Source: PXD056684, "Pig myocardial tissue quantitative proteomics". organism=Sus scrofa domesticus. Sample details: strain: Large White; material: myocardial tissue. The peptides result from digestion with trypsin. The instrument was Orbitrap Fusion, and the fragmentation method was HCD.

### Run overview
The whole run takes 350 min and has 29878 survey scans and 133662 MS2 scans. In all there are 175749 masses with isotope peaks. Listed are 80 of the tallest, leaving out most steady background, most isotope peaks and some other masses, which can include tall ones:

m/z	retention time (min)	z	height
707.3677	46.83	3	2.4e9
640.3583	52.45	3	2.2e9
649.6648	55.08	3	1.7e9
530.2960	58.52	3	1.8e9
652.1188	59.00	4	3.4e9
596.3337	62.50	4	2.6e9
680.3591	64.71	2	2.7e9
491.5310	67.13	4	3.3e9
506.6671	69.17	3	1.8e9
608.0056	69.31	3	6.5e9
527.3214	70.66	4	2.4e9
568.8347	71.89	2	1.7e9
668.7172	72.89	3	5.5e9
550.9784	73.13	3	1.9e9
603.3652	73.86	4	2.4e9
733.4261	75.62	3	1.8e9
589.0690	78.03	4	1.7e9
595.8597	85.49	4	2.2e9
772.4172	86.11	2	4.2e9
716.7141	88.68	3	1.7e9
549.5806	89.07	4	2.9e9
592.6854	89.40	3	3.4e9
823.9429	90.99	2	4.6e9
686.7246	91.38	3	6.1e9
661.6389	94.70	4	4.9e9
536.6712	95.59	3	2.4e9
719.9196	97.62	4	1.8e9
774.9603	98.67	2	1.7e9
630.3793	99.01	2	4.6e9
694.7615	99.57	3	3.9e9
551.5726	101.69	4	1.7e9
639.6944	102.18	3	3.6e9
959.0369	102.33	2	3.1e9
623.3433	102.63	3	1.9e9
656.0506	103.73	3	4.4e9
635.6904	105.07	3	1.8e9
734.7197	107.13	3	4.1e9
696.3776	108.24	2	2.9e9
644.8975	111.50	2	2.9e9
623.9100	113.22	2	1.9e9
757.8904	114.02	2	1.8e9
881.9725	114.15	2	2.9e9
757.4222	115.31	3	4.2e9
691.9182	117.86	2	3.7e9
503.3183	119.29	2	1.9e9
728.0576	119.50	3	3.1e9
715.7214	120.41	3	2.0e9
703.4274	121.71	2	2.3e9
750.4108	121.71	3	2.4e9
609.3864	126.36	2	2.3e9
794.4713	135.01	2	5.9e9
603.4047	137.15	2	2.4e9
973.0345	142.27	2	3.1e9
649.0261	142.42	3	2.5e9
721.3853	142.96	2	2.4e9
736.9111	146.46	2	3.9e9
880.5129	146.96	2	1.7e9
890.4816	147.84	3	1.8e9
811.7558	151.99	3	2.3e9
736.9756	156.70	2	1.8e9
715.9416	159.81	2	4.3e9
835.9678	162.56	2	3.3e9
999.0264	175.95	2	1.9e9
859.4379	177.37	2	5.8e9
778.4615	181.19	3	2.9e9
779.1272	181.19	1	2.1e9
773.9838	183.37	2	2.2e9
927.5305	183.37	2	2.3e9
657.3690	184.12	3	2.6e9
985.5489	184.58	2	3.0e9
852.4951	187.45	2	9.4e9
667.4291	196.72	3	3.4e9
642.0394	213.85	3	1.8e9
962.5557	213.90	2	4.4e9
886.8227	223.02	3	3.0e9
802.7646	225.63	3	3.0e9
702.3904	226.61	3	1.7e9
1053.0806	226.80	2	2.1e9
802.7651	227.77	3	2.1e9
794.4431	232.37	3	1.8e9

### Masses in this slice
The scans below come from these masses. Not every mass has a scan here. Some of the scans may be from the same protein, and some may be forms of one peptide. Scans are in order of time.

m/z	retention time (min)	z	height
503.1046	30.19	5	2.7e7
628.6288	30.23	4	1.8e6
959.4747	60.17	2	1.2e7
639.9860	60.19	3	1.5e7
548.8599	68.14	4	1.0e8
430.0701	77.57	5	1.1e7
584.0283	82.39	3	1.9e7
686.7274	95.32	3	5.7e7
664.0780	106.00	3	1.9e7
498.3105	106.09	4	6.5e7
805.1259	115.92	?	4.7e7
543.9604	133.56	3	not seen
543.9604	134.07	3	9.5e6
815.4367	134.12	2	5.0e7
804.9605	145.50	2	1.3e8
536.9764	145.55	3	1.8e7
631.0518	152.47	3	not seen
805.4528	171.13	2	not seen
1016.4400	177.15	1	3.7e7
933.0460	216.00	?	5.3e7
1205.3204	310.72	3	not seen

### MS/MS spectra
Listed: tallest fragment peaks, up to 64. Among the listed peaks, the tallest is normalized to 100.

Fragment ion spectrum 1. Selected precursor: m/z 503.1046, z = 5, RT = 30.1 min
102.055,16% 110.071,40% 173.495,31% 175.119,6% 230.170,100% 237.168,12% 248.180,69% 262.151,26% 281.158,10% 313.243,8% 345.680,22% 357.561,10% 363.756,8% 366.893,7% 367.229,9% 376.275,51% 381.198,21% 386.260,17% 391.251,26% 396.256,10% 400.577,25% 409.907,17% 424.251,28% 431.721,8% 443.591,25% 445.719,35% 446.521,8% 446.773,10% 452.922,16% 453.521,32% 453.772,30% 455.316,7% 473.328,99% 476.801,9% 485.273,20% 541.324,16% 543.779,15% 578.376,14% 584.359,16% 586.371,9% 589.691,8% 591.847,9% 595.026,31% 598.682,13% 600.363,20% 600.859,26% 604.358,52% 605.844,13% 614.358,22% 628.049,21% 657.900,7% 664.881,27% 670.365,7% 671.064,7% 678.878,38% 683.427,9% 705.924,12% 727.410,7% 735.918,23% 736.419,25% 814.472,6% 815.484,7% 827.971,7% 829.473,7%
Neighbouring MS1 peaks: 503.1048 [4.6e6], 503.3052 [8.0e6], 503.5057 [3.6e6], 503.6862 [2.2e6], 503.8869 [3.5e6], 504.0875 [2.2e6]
Top candidate: [+229.1629]-K[+229.1629]RPEEEEPK[+229.1629]VEPK[+229.1629]
Confidence: very strong, 99%
Protein: Titin (A0A8D1CN76)
Fragment assignments: 102.055 [imm(E)]; 230.170 [tag ion]; 237.168 [y2++]; 363.756 [b2-NH3++]; 366.893 [b5+++]; 376.275 [y1]; 409.907 [b6+++]; 452.922 [b7+++]; 455.316 [y2-H2O]; 473.328 [y2]; 476.801 [b4-NH3++]; 485.273 [b8+++]; 541.324 [b5-NH3++]; 578.376 [y6++]; 584.359 [y3-H2O]; 586.371 [internal K[+229.1629]VE]; 604.358 [b9+++]; 605.844 [b6-NH3++]; 614.358 [b6++]; 670.365 [b7-NH3++]; 678.878 [b7++]; 683.427 [y4-H2O]; 727.410 [b8++]

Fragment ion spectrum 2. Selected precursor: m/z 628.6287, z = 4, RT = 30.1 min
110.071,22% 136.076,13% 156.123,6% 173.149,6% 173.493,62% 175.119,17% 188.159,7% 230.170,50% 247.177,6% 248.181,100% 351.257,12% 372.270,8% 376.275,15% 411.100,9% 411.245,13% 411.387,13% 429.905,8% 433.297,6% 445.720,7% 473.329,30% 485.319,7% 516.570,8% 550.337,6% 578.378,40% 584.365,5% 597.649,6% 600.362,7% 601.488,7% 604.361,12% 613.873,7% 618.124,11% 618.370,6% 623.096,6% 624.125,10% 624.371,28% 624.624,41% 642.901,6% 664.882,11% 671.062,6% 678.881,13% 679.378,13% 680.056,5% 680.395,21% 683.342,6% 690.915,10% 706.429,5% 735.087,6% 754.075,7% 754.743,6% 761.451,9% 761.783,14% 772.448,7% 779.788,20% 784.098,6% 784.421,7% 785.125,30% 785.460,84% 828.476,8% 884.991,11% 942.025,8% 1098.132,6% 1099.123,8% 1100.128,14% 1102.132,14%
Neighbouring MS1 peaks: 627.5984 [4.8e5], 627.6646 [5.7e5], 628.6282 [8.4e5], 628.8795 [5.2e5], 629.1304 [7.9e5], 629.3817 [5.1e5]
The same neutral mass as scan 1, in a different charge state and at about the same time. Shared peaks include scan 1's b7++, b9+++, y1, y2 and y6++.
Top candidate: [+229.1629]-K[+229.1629]RPEEEEPK[+229.1629]VEPK[+229.1629]
Confidence: very strong, 99%
Protein: Titin (A0A8D1CN76)
Fragment assignments: 230.170 [tag ion]; 372.270 [b2++]; 376.275 [y1]; 473.329 [y2]; 485.319 [b4++]; 578.378 [y6++]; 584.365 [y3-H2O]; 604.361 [b9+++]; 624.125 [p-H2O++++]; 624.371 [p-NH3++++]; 624.624 [p-NH3++++ 13C]; 642.901 [y7++]; 678.881 [b7++]; 679.378 [b7++ 13C]; 680.395 [b11+++]; 884.991 [y11++]

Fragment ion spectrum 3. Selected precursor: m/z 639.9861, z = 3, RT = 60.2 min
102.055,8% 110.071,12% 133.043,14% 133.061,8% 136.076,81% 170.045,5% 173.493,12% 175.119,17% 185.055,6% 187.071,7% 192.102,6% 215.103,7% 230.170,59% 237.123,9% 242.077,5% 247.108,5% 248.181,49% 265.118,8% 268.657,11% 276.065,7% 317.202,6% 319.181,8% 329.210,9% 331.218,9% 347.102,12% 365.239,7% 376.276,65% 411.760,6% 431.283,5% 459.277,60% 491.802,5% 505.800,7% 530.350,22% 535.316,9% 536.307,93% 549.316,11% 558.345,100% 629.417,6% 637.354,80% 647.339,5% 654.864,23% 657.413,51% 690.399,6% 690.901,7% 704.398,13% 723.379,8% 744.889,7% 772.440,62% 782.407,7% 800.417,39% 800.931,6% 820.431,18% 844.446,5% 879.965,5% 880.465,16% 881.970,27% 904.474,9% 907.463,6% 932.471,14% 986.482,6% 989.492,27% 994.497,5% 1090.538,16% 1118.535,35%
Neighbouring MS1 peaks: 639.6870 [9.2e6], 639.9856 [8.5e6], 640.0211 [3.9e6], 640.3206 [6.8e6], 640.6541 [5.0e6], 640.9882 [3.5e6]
Top candidate: [+229.1629]-TQVVDC[+57.0215]GEYTC[+57.0215]K[+229.1629]
Confidence: very strong, 99%
Protein: Titin (A0A8D1CN76)
Fragment assignments: 102.055 [imm(E)]; 133.043 [imm(C(cam))]; 136.076 [imm(Y)]; 187.071 [internal GE]; 215.103 [internal VD]; 230.170 [tag ion]; 237.123 [internal YT-CO]; 247.108 [internal YT-H2O]; 265.118 [internal YT]; 268.657 [y2++]; 276.065 [internal DC[+57.0215]]; 319.181 [y3++]; 331.218 [b1]; 347.102 [internal C[+57.0215]GE]; 376.276 [y1]; 431.283 [a2]; 459.277 [b2]; 530.350 [a3]; 536.307 [y2]; 558.345 [b3]; 629.417 [a4]; 637.354 [y3]; 657.413 [b4]; 772.440 [b5]; 782.407 [y4-H2O]; 800.417 [y4]; 904.474 [a6]; 932.471 [b6]; 986.482 [y6]; 989.492 [b7]; 1090.538 [a8]; 1118.535 [b8]

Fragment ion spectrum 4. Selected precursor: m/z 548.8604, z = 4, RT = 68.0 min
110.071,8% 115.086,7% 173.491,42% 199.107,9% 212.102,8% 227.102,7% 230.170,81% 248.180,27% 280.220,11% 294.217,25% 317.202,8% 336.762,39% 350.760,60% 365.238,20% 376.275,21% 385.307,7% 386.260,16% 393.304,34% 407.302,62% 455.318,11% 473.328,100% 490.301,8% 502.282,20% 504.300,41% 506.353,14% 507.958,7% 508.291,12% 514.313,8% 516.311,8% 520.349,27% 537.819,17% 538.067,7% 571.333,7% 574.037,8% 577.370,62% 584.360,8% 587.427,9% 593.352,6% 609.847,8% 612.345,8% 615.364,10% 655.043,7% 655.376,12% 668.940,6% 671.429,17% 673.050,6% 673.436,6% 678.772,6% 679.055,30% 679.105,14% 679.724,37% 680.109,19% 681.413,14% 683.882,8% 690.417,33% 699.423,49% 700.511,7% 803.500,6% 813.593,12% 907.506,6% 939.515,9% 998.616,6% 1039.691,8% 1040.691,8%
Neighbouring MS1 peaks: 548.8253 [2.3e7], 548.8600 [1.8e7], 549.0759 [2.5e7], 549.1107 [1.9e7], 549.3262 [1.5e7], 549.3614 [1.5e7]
Top candidate: [+229.1629]-K[+229.1629]LLPEPK[+229.1629]PEPK[+229.1629]
Confidence: very strong, 99%
Protein: Titin (A0A8D1CN76)
Fragment assignments: 199.107 [internal PE-CO]; 227.102 [internal PE]; 230.170 [tag ion]; 294.217 [b1++]; 350.760 [b2++]; 376.275 [y1]; 407.302 [b3++]; 455.318 [y2-H2O]; 473.328 [y2]; 520.349 [b5++]; 574.037 [b9+++]; 577.370 [y6++]; 584.360 [y3-H2O]; 587.427 [b1]; 681.413 [y4-H2O]; 690.417 [y8++]; 699.423 [y4]; 700.511 [b2]; 803.500 [y10++]; 813.593 [b3]; 907.506 [internal PEPK[+229.1629]PE]; 1039.691 [b5]; 1040.691 [b5 13C]

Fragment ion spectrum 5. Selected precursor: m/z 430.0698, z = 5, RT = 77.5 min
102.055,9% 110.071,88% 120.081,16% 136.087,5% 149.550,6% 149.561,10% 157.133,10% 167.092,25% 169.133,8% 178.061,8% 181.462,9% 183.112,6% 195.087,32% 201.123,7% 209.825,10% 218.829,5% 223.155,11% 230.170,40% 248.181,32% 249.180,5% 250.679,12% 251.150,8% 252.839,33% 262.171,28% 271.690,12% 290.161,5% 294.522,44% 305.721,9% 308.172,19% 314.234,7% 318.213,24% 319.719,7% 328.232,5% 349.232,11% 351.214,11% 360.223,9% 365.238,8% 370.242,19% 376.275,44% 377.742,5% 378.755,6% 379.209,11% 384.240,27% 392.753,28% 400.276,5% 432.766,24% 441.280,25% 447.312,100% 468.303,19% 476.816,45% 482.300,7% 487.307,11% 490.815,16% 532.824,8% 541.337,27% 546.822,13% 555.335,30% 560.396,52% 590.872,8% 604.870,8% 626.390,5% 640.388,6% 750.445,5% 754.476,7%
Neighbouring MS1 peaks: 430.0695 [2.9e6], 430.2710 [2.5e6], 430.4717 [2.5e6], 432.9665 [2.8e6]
Top candidate: [+229.1629]-RRIEPVEVALGHLAK[+229.1629]
Confidence: very strong, 99%
Protein: Titin (A0A8D1CN76)
Fragment assignments: 102.055 [imm(E)]; 110.071 [imm(H)]; 167.092 [internal GH-CO]; 181.462 [b2+++]; 195.087 [internal GH]; 223.155 [internal HL-CO]; 230.170 [tag ion]; 251.150 [internal HL]; 262.171 [b4+++]; 271.690 [b2++]; 294.522 [b5+++]; 308.172 [internal LGH]; 319.719 [b3-NH3++]; 328.232 [b3++]; 349.232 [y4++]; 376.275 [y1]; 377.742 [y5++]; 379.209 [internal ALGH]; 384.240 [b4-NH3++]; 392.753 [b4++]; 432.766 [b5-NH3++]; 441.280 [b5++]; 447.312 [y2]; 482.300 [b6-NH3++]; 490.815 [b6++]; 546.822 [b7-NH3++]; 555.335 [b7++]; 560.396 [y3]; 604.870 [b8++]; 640.388 [b9++]; 754.476 [y5]

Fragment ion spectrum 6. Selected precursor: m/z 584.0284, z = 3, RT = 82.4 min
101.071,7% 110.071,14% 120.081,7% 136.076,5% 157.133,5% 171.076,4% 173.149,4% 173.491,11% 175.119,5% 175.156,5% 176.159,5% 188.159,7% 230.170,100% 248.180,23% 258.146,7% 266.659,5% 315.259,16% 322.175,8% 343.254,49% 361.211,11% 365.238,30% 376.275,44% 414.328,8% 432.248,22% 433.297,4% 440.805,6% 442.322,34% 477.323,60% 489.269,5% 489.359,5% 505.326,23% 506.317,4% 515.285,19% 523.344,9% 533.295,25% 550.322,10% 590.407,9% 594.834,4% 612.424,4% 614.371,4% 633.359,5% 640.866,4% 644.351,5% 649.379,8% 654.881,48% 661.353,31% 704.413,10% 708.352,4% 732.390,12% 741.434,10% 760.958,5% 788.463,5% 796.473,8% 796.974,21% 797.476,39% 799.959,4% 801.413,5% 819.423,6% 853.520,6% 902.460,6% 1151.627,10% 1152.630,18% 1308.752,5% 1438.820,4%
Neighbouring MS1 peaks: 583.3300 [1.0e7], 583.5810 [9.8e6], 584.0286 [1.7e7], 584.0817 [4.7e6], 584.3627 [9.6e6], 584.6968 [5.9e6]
Top candidate: [+229.1629]-LVPSDEK[+229.1629]FK[+229.1629]
Confidence: very strong, 99%
Protein: Titin (A0A8D1CN76)
Fragment assignments: 120.081 [imm(F)]; 230.170 [tag ion]; 315.259 [a1]; 343.254 [b1]; 376.275 [y1]; 414.328 [a2]; 440.805 [y3++]; 442.322 [b2]; 505.326 [y4++]; 506.317 [y2-NH3]; 523.344 [y2]; 614.371 [b7++]; 654.881 [y7++]; 704.413 [y8++]; 741.434 [b5]; 1308.752 [y7]

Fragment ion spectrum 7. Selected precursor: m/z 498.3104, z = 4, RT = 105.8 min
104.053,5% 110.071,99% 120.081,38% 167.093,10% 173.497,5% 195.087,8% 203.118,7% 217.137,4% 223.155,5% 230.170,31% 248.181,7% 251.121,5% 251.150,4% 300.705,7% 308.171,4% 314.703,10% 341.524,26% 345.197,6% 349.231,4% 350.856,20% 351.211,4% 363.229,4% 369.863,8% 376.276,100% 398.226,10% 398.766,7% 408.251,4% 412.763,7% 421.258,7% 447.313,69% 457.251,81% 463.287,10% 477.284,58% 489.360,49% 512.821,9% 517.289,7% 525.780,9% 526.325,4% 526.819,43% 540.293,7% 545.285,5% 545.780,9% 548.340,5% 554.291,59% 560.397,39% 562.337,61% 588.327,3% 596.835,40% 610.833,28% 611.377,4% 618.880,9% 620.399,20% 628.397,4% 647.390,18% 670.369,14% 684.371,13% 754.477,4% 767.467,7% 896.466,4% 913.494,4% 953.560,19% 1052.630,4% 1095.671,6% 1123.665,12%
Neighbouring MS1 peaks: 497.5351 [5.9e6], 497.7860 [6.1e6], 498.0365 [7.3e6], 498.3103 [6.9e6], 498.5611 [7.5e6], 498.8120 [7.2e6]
Compared with scan 5, the neutral mass is about 156.10 Da lighter. Shared peaks include scan 5's y1, y2, y3, y4++ and y5. Moved by the same mass, divided by the ion's charge: that scan's b4++ to 314.703 (b3++ here), b5++ to 363.229 (b4++ here), b6++ to 412.763 (b5++ here), b7++ to 477.284 (b6++ here), b8++ to 526.819 (b7++ here).
Top candidate: [+229.1629]-RIEPVEVALGHLAK[+229.1629]
Confidence: very strong, 99%
Protein: Titin (A0A8D1CN76)
Fragment assignments: 110.071 [imm(H)]; 167.093 [internal GH-CO]; 195.087 [internal GH]; 223.155 [internal HL-CO]; 230.170 [tag ion]; 251.150 [internal HL]; 308.171 [internal LGH]; 314.703 [b3++]; 349.231 [y4++]; 363.229 [b4++]; 376.276 [y1]; 412.763 [b5++]; 421.258 [internal LGHL]; 447.313 [y2]; 477.284 [b6++]; 526.819 [b7++]; 560.397 [y3]; 562.337 [b8++]; 611.377 [b3-NH3]; 618.880 [b9++]; 628.397 [b3]; 647.390 [b10++]; 754.477 [y5]; 953.560 [b6]; 1052.630 [b7]; 1095.671 [a8]; 1123.665 [b8]

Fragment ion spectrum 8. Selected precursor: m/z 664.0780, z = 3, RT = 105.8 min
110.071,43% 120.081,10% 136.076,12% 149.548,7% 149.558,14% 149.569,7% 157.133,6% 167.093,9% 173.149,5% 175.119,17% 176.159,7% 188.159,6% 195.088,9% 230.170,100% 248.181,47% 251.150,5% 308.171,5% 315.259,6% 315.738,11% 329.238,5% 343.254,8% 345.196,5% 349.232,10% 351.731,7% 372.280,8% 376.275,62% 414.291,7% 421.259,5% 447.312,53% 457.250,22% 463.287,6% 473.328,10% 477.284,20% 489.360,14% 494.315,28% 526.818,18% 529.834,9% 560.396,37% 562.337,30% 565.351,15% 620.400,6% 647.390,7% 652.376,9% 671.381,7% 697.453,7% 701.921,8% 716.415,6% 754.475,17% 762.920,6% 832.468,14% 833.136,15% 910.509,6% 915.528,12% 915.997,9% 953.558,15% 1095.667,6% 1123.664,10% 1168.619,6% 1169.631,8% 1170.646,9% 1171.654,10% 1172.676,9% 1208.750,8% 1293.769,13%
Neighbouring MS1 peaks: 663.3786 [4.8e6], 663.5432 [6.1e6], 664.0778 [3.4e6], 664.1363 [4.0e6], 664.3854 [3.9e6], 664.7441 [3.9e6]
The same neutral mass as scan 7, in a different charge state and at about the same time. Recurring here: scan 7's b8, b8++, b10++, y1, y2, y3, y4++ and y5.
Top candidate: [+229.1629]-RIEPVEVALGHLAK[+229.1629]
Confidence: very strong, 98%
Protein: Titin (A0A8D1CN76)
Fragment assignments: 110.071 [imm(H)]; 230.170 [tag ion]; 308.171 [internal LGH]; 349.232 [y4++]; 376.275 [y1]; 421.259 [internal LGHL]; 447.312 [y2]; 477.284 [b6++]; 526.818 [b7++]; 560.396 [y3]; 562.337 [b8++]; 647.390 [b10++]; 697.453 [y4]; 754.475 [y5]; 953.558 [b6]; 1095.667 [a8]; 1123.664 [b8]; 1293.769 [b10]

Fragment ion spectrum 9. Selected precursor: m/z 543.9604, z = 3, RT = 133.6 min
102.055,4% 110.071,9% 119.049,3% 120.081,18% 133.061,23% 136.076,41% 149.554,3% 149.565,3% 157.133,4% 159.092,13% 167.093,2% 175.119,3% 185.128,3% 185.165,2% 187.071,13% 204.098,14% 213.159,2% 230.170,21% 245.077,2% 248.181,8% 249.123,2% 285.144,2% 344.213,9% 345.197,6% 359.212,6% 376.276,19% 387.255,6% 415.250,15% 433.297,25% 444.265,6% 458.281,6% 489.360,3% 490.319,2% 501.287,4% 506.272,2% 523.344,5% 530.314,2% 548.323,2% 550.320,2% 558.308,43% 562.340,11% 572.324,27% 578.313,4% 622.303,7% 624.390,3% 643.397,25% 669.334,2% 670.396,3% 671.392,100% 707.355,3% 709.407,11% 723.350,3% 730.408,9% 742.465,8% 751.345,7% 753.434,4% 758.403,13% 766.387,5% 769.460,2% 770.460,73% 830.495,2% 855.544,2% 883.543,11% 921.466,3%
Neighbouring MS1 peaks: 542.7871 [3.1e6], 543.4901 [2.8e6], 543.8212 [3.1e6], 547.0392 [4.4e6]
Top candidate: [+229.1629]-EVNWYFEGK[+229.1629]
Confidence: very strong, 99%
Protein: Titin (A0A8D1CN76)
Fragment assignments: 102.055 [imm(E)]; 120.081 [imm(F)]; 136.076 [imm(Y)]; 159.092 [imm(W)]; 230.170 [tag ion]; 359.212 [b1]; 376.276 [y1]; 433.297 [y2]; 458.281 [b2]; 562.340 [y3]; 572.324 [b3]; 709.407 [y4]; 730.408 [a4]; 758.403 [b4]; 921.466 [b5]

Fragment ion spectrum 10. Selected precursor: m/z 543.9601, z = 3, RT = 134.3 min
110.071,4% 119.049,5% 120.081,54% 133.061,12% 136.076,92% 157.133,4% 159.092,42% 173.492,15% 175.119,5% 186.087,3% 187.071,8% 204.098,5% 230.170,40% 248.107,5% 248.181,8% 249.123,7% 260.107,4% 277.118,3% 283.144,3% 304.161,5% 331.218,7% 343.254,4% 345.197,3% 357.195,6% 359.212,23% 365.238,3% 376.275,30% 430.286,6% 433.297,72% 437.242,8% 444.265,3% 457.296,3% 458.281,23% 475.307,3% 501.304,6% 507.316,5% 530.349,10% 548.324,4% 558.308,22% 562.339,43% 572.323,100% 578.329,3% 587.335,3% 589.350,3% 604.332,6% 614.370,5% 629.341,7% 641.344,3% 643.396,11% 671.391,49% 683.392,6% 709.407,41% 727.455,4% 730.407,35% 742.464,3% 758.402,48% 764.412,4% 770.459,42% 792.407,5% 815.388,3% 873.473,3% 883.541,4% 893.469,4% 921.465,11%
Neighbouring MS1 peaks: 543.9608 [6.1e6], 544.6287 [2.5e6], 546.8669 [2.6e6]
Same precursor as scan 9. The peaks in common include scan 9's b2, b3, b4, b5, y1, y2, y3 and y4.
Top candidate: [+229.1629]-EVNWYFEGK[+229.1629]
Confidence: very strong, 99%
Protein: Titin (A0A8D1CN76)
Fragment assignments: 120.081 [imm(F)]; 136.076 [imm(Y)]; 159.092 [imm(W)]; 187.071 [internal EG]; 230.170 [tag ion]; 249.123 [internal FE-CO]; 277.118 [internal FE]; 331.218 [a1]; 359.212 [b1]; 376.275 [y1]; 430.286 [a2]; 433.297 [y2]; 458.281 [b2]; 562.339 [y3]; 572.323 [b3]; 709.407 [y4]; 730.407 [a4]; 758.402 [b4]; 893.469 [a5]; 921.465 [b5]

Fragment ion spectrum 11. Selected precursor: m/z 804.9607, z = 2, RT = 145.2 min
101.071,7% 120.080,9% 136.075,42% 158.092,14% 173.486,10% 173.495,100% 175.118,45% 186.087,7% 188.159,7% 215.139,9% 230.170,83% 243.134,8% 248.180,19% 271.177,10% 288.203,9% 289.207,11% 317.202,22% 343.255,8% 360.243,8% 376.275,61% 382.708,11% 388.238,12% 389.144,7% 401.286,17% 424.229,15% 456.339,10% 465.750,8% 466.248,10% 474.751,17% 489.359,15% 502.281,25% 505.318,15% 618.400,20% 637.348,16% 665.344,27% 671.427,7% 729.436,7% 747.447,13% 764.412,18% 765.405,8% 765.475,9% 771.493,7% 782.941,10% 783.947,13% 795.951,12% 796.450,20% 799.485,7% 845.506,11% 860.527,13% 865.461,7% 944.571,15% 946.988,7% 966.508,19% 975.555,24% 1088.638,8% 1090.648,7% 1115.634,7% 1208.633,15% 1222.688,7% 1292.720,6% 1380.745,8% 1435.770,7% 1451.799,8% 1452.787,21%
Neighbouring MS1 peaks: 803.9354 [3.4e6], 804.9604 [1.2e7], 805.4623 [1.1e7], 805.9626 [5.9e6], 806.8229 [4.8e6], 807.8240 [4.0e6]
Top candidate: [+229.1629]-SANYVTTLEILR
Confidence: very strong, 99%
Protein: Titin (A0A8D1CN76)
Fragment assignments: 136.075 [imm(Y)]; 158.092 [y1-NH3]; 175.118 [y1]; 230.170 [tag ion]; 271.177 [y2-NH3]; 288.203 [y2]; 289.207 [a1]; 317.202 [b1]; 360.243 [a2]; 388.238 [b2]; 401.286 [y3]; 502.281 [b3]; 637.348 [a4]; 665.344 [b4]; 764.412 [b5]; 795.951 [p-H2O++]; 796.450 [p-NH3++]; 845.506 [y7]; 865.461 [b6]; 944.571 [y8]; 966.508 [b7]; 1208.633 [b9]; 1292.720 [y11]

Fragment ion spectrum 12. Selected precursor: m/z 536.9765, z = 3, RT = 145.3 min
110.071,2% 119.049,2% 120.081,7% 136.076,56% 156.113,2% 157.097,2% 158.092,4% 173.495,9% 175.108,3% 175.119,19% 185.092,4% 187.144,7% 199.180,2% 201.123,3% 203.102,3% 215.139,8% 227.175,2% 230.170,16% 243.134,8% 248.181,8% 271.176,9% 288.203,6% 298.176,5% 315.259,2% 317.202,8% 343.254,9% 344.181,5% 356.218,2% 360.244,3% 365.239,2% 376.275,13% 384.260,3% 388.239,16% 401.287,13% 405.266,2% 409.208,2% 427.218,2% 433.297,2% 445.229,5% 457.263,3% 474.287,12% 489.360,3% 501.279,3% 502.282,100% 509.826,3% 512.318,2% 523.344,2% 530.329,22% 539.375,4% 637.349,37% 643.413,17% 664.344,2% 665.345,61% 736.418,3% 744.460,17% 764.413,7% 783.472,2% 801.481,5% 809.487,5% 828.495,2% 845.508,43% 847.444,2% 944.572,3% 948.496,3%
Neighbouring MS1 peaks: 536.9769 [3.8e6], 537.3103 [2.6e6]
Same neutral mass as scan 11, at another charge and at about the same time. Shared peaks include that scan's b3, b4, b5, y1, y2, y3, y7 and y8.
Top candidate: [+229.1629]-SANYVTTLEILR
Confidence: very strong, 99%
Protein: Titin (A0A8D1CN76)
Fragment assignments: 136.076 [imm(Y)]; 158.092 [y1-NH3]; 175.108 [internal TT-CO]; 175.119 [y1]; 185.092 [internal TT-H2O]; 187.144 [internal TL-CO]; 199.180 [internal IL-CO]; 201.123 [internal VT]; 203.102 [internal TT]; 215.139 [internal TL]; 227.175 [internal IL]; 230.170 [tag ion]; 243.134 [internal LE]; 271.176 [y2-NH3]; 288.203 [y2]; 317.202 [b1]; 344.181 [internal TLE]; 356.218 [internal LEI]; 360.244 [a2]; 384.260 [y3-NH3]; 388.239 [b2]; 401.287 [y3]; 445.229 [internal TTLE]; 457.263 [internal TLEI]; 474.287 [a3]; 502.282 [b3]; 512.318 [y4-H2O]; 530.329 [y4]; 637.349 [a4]; 643.413 [y5]; 665.345 [b4]; 736.418 [a5]; 744.460 [y6]; 764.413 [b5]; 845.508 [y7]; 847.444 [b6-H2O]; 944.572 [y8]; 948.496 [b7-H2O]

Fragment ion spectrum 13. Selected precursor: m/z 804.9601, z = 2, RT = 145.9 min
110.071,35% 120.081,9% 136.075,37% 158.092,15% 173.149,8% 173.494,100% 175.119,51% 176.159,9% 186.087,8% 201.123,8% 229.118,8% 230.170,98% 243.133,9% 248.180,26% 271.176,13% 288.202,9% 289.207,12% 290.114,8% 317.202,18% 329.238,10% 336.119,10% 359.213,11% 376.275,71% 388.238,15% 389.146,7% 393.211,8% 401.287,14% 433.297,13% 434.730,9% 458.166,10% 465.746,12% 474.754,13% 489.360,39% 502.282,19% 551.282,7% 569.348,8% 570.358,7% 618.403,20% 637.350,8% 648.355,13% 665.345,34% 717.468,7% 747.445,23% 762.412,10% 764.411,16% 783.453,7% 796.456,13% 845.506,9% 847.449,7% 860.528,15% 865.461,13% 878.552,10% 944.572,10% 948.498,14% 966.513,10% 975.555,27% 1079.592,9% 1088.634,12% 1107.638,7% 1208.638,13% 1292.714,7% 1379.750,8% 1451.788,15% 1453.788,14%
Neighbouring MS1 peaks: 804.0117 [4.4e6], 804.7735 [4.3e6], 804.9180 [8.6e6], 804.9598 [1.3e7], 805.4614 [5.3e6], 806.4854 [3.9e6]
The same precursor as scan 11. The peaks in common include that scan's b7, b9, y1, y2, y3, y7, y8 and y11.
Top candidate: [+229.1629]-SANYVTTLEILR
Confidence: very strong, 99%
Protein: Titin (A0A8D1CN76)
Fragment assignments: 136.075 [imm(Y)]; 158.092 [y1-NH3]; 175.119 [y1]; 230.170 [tag ion]; 271.176 [y2-NH3]; 288.202 [y2]; 289.207 [a1]; 317.202 [b1]; 388.238 [b2]; 401.287 [y3]; 502.282 [b3]; 637.350 [a4]; 665.345 [b4]; 764.411 [b5]; 845.506 [y7]; 847.449 [b6-H2O]; 865.461 [b6]; 944.572 [y8]; 948.498 [b7-H2O]; 966.513 [b7]; 1079.592 [b8]; 1107.638 [y9]; 1208.638 [b9]; 1292.714 [y11]

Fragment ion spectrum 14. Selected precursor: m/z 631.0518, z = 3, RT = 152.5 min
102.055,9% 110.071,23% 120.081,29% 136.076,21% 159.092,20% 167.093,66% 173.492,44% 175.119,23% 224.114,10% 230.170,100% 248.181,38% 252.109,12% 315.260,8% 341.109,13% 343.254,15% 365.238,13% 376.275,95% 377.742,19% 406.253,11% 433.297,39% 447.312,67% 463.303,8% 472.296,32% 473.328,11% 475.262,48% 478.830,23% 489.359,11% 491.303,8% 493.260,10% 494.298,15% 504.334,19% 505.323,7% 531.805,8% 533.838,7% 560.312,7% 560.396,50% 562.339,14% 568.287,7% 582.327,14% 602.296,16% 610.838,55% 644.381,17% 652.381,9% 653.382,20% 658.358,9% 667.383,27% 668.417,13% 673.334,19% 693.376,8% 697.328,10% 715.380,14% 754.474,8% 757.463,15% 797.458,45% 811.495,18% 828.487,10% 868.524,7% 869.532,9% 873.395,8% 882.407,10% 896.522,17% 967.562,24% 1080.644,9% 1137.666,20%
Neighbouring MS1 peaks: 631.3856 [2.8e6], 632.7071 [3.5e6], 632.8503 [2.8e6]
Relative to scan 8, this peptide measures about 99.08 Da lighter. Recurring here: that scan's y1, y2 and y3.
Top candidate: [+229.1629]-IEPVEVALGH[+57.0215]LAK[+229.1629]
Confidence: strong, 90%
Protein: Titin (A0A8D1CN76)
Fragment assignments: 102.055 [imm(E)]; 110.071 [imm(H)]; 230.170 [tag ion]; 315.260 [a1]; 343.254 [b1]; 376.275 [y1]; 377.742 [y4++]; 406.253 [y5++]; 447.312 [y2]; 472.296 [b2]; 560.396 [y3]; 668.417 [b4]; 754.474 [y4]; 797.458 [b5]; 811.495 [y5]; 896.522 [b6]; 967.562 [b7]; 1080.644 [b8]; 1137.666 [b9]

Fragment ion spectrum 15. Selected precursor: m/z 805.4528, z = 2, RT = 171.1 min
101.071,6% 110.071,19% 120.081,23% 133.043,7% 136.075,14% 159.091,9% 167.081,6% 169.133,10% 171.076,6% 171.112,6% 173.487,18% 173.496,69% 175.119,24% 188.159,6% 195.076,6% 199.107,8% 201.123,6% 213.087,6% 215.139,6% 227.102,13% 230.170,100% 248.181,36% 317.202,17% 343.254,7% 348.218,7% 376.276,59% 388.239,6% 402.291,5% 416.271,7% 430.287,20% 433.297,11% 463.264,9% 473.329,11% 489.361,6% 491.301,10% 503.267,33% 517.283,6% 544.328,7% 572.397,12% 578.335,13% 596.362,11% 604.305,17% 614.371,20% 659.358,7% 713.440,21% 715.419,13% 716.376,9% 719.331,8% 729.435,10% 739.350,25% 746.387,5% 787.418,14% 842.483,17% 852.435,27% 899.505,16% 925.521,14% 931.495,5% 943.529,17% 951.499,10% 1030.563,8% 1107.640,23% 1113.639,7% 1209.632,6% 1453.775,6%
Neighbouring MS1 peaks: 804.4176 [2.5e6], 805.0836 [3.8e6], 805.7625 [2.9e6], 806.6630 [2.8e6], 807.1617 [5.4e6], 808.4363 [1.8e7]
Against scan 12, the neutral mass is about 0.98 Da heavier. Shared peaks include scan 12's b1, b2 and y1. Shifted by that mass: that scan's b3 to 503.267.
Top candidate: [+229.1629]-SAN[+0.9840]YVTTLEILR
Confidence: weak, 60%
Protein: Titin (A0A8D1CN76), if the peptide is right
Fragment assignments: 136.075 [imm(Y)]; 175.119 [y1]; 230.170 [tag ion]; 317.202 [b1]; 388.239 [b2]; 503.267 [b3]; 1107.640 [y9]

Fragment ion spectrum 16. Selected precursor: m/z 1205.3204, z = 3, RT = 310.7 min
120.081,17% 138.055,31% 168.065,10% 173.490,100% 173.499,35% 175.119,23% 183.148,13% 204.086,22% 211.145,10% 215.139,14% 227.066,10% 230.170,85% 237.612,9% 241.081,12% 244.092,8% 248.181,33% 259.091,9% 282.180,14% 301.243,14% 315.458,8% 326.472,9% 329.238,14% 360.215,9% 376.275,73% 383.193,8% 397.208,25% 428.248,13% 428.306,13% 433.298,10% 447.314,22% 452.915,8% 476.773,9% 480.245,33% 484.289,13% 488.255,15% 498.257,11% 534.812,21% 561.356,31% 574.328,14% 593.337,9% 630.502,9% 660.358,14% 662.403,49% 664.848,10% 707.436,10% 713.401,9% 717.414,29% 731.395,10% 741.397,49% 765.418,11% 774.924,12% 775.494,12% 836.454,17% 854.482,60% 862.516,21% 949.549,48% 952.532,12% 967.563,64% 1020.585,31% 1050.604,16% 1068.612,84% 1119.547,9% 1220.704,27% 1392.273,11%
Top candidate: [+229.1629]-EEGPVILTPLADTIAEEGDTISLASSITNAK[+229.1629]
Confidence: strong, 90%
Protein: Titin (A0A8D1CN76)
Fragment assignments: 183.148 [internal PL-CO]; 211.145 [internal PL]; 215.139 [internal LT]; 230.170 [tag ion]; 241.081 [internal EE-H2O]; 259.091 [internal EE]; 282.180 [internal PLA]; 376.275 [y1]; 383.193 [internal EGPV]; 397.208 [internal PLAD]; 447.314 [y2]; 488.255 [b2]; 498.257 [internal PLADT]; 561.356 [y3]; 662.403 [y4]; 713.401 [a5]; 741.397 [b5]; 775.494 [y5]; 854.482 [b6]; 862.516 [y6]; 949.549 [y7]; 967.563 [b7]; 1020.585 [y8]; 1050.604 [b8-H2O]; 1068.612 [b8]; 1220.704 [y10]

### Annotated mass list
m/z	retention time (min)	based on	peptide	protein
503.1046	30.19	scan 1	[+229.1629]-K[+229.1629]RPEEEEPK[+229.1629]VEPK[+229.1629]	Titin (A0A8D1CN76)
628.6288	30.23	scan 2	[+229.1629]-K[+229.1629]RPEEEEPK[+229.1629]VEPK[+229.1629]	Titin (A0A8D1CN76)
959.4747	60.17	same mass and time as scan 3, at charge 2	[+229.1629]-TQVVDC[+57.0215]GEYTC[+57.0215]K[+229.1629]	Titin (A0A8D1CN76)
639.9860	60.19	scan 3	[+229.1629]-TQVVDC[+57.0215]GEYTC[+57.0215]K[+229.1629]	Titin (A0A8D1CN76)
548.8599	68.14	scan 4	[+229.1629]-K[+229.1629]LLPEPK[+229.1629]PEPK[+229.1629]	Titin (A0A8D1CN76)
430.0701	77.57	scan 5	[+229.1629]-RRIEPVEVALGHLAK[+229.1629]	Titin (A0A8D1CN76)
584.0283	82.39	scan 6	[+229.1629]-LVPSDEK[+229.1629]FK[+229.1629]	Titin (A0A8D1CN76)
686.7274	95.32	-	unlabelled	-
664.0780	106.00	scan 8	[+229.1629]-RIEPVEVALGHLAK[+229.1629]	Titin (A0A8D1CN76)
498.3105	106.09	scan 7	[+229.1629]-RIEPVEVALGHLAK[+229.1629]	Titin (A0A8D1CN76)
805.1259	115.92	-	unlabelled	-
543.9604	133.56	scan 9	[+229.1629]-EVNWYFEGK[+229.1629]	Titin (A0A8D1CN76)
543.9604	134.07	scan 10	[+229.1629]-EVNWYFEGK[+229.1629]	Titin (A0A8D1CN76)
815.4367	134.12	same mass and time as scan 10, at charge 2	[+229.1629]-EVNWYFEGK[+229.1629]	Titin (A0A8D1CN76)
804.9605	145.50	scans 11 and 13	[+229.1629]-SANYVTTLEILR	Titin (A0A8D1CN76)
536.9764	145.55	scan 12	[+229.1629]-SANYVTTLEILR	Titin (A0A8D1CN76)
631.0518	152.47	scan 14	[+229.1629]-IEPVEVALGH[+57.0215]LAK[+229.1629]	Titin (A0A8D1CN76)
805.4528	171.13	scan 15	[+229.1629]-SAN[+0.9840]YVTTLEILR (uncertain)	Titin (A0A8D1CN76), if the peptide is right
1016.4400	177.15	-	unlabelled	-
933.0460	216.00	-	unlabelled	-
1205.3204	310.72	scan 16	[+229.1629]-EEGPVILTPLADTIAEEGDTISLASSITNAK[+229.1629]	Titin (A0A8D1CN76)

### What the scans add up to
- Scans 1, 2, 3, 4, 5, 6, 7, 8, 9, 10, 11, 12, 13, 14 and 16: 10 peptides of Titin (A0A8D1CN76). These scans cover residues 4333-4381, 4434-4448, 4480-4503, 4530-4540 and 4551-4563 of its 27023 residues. Scan 15 may belong here too.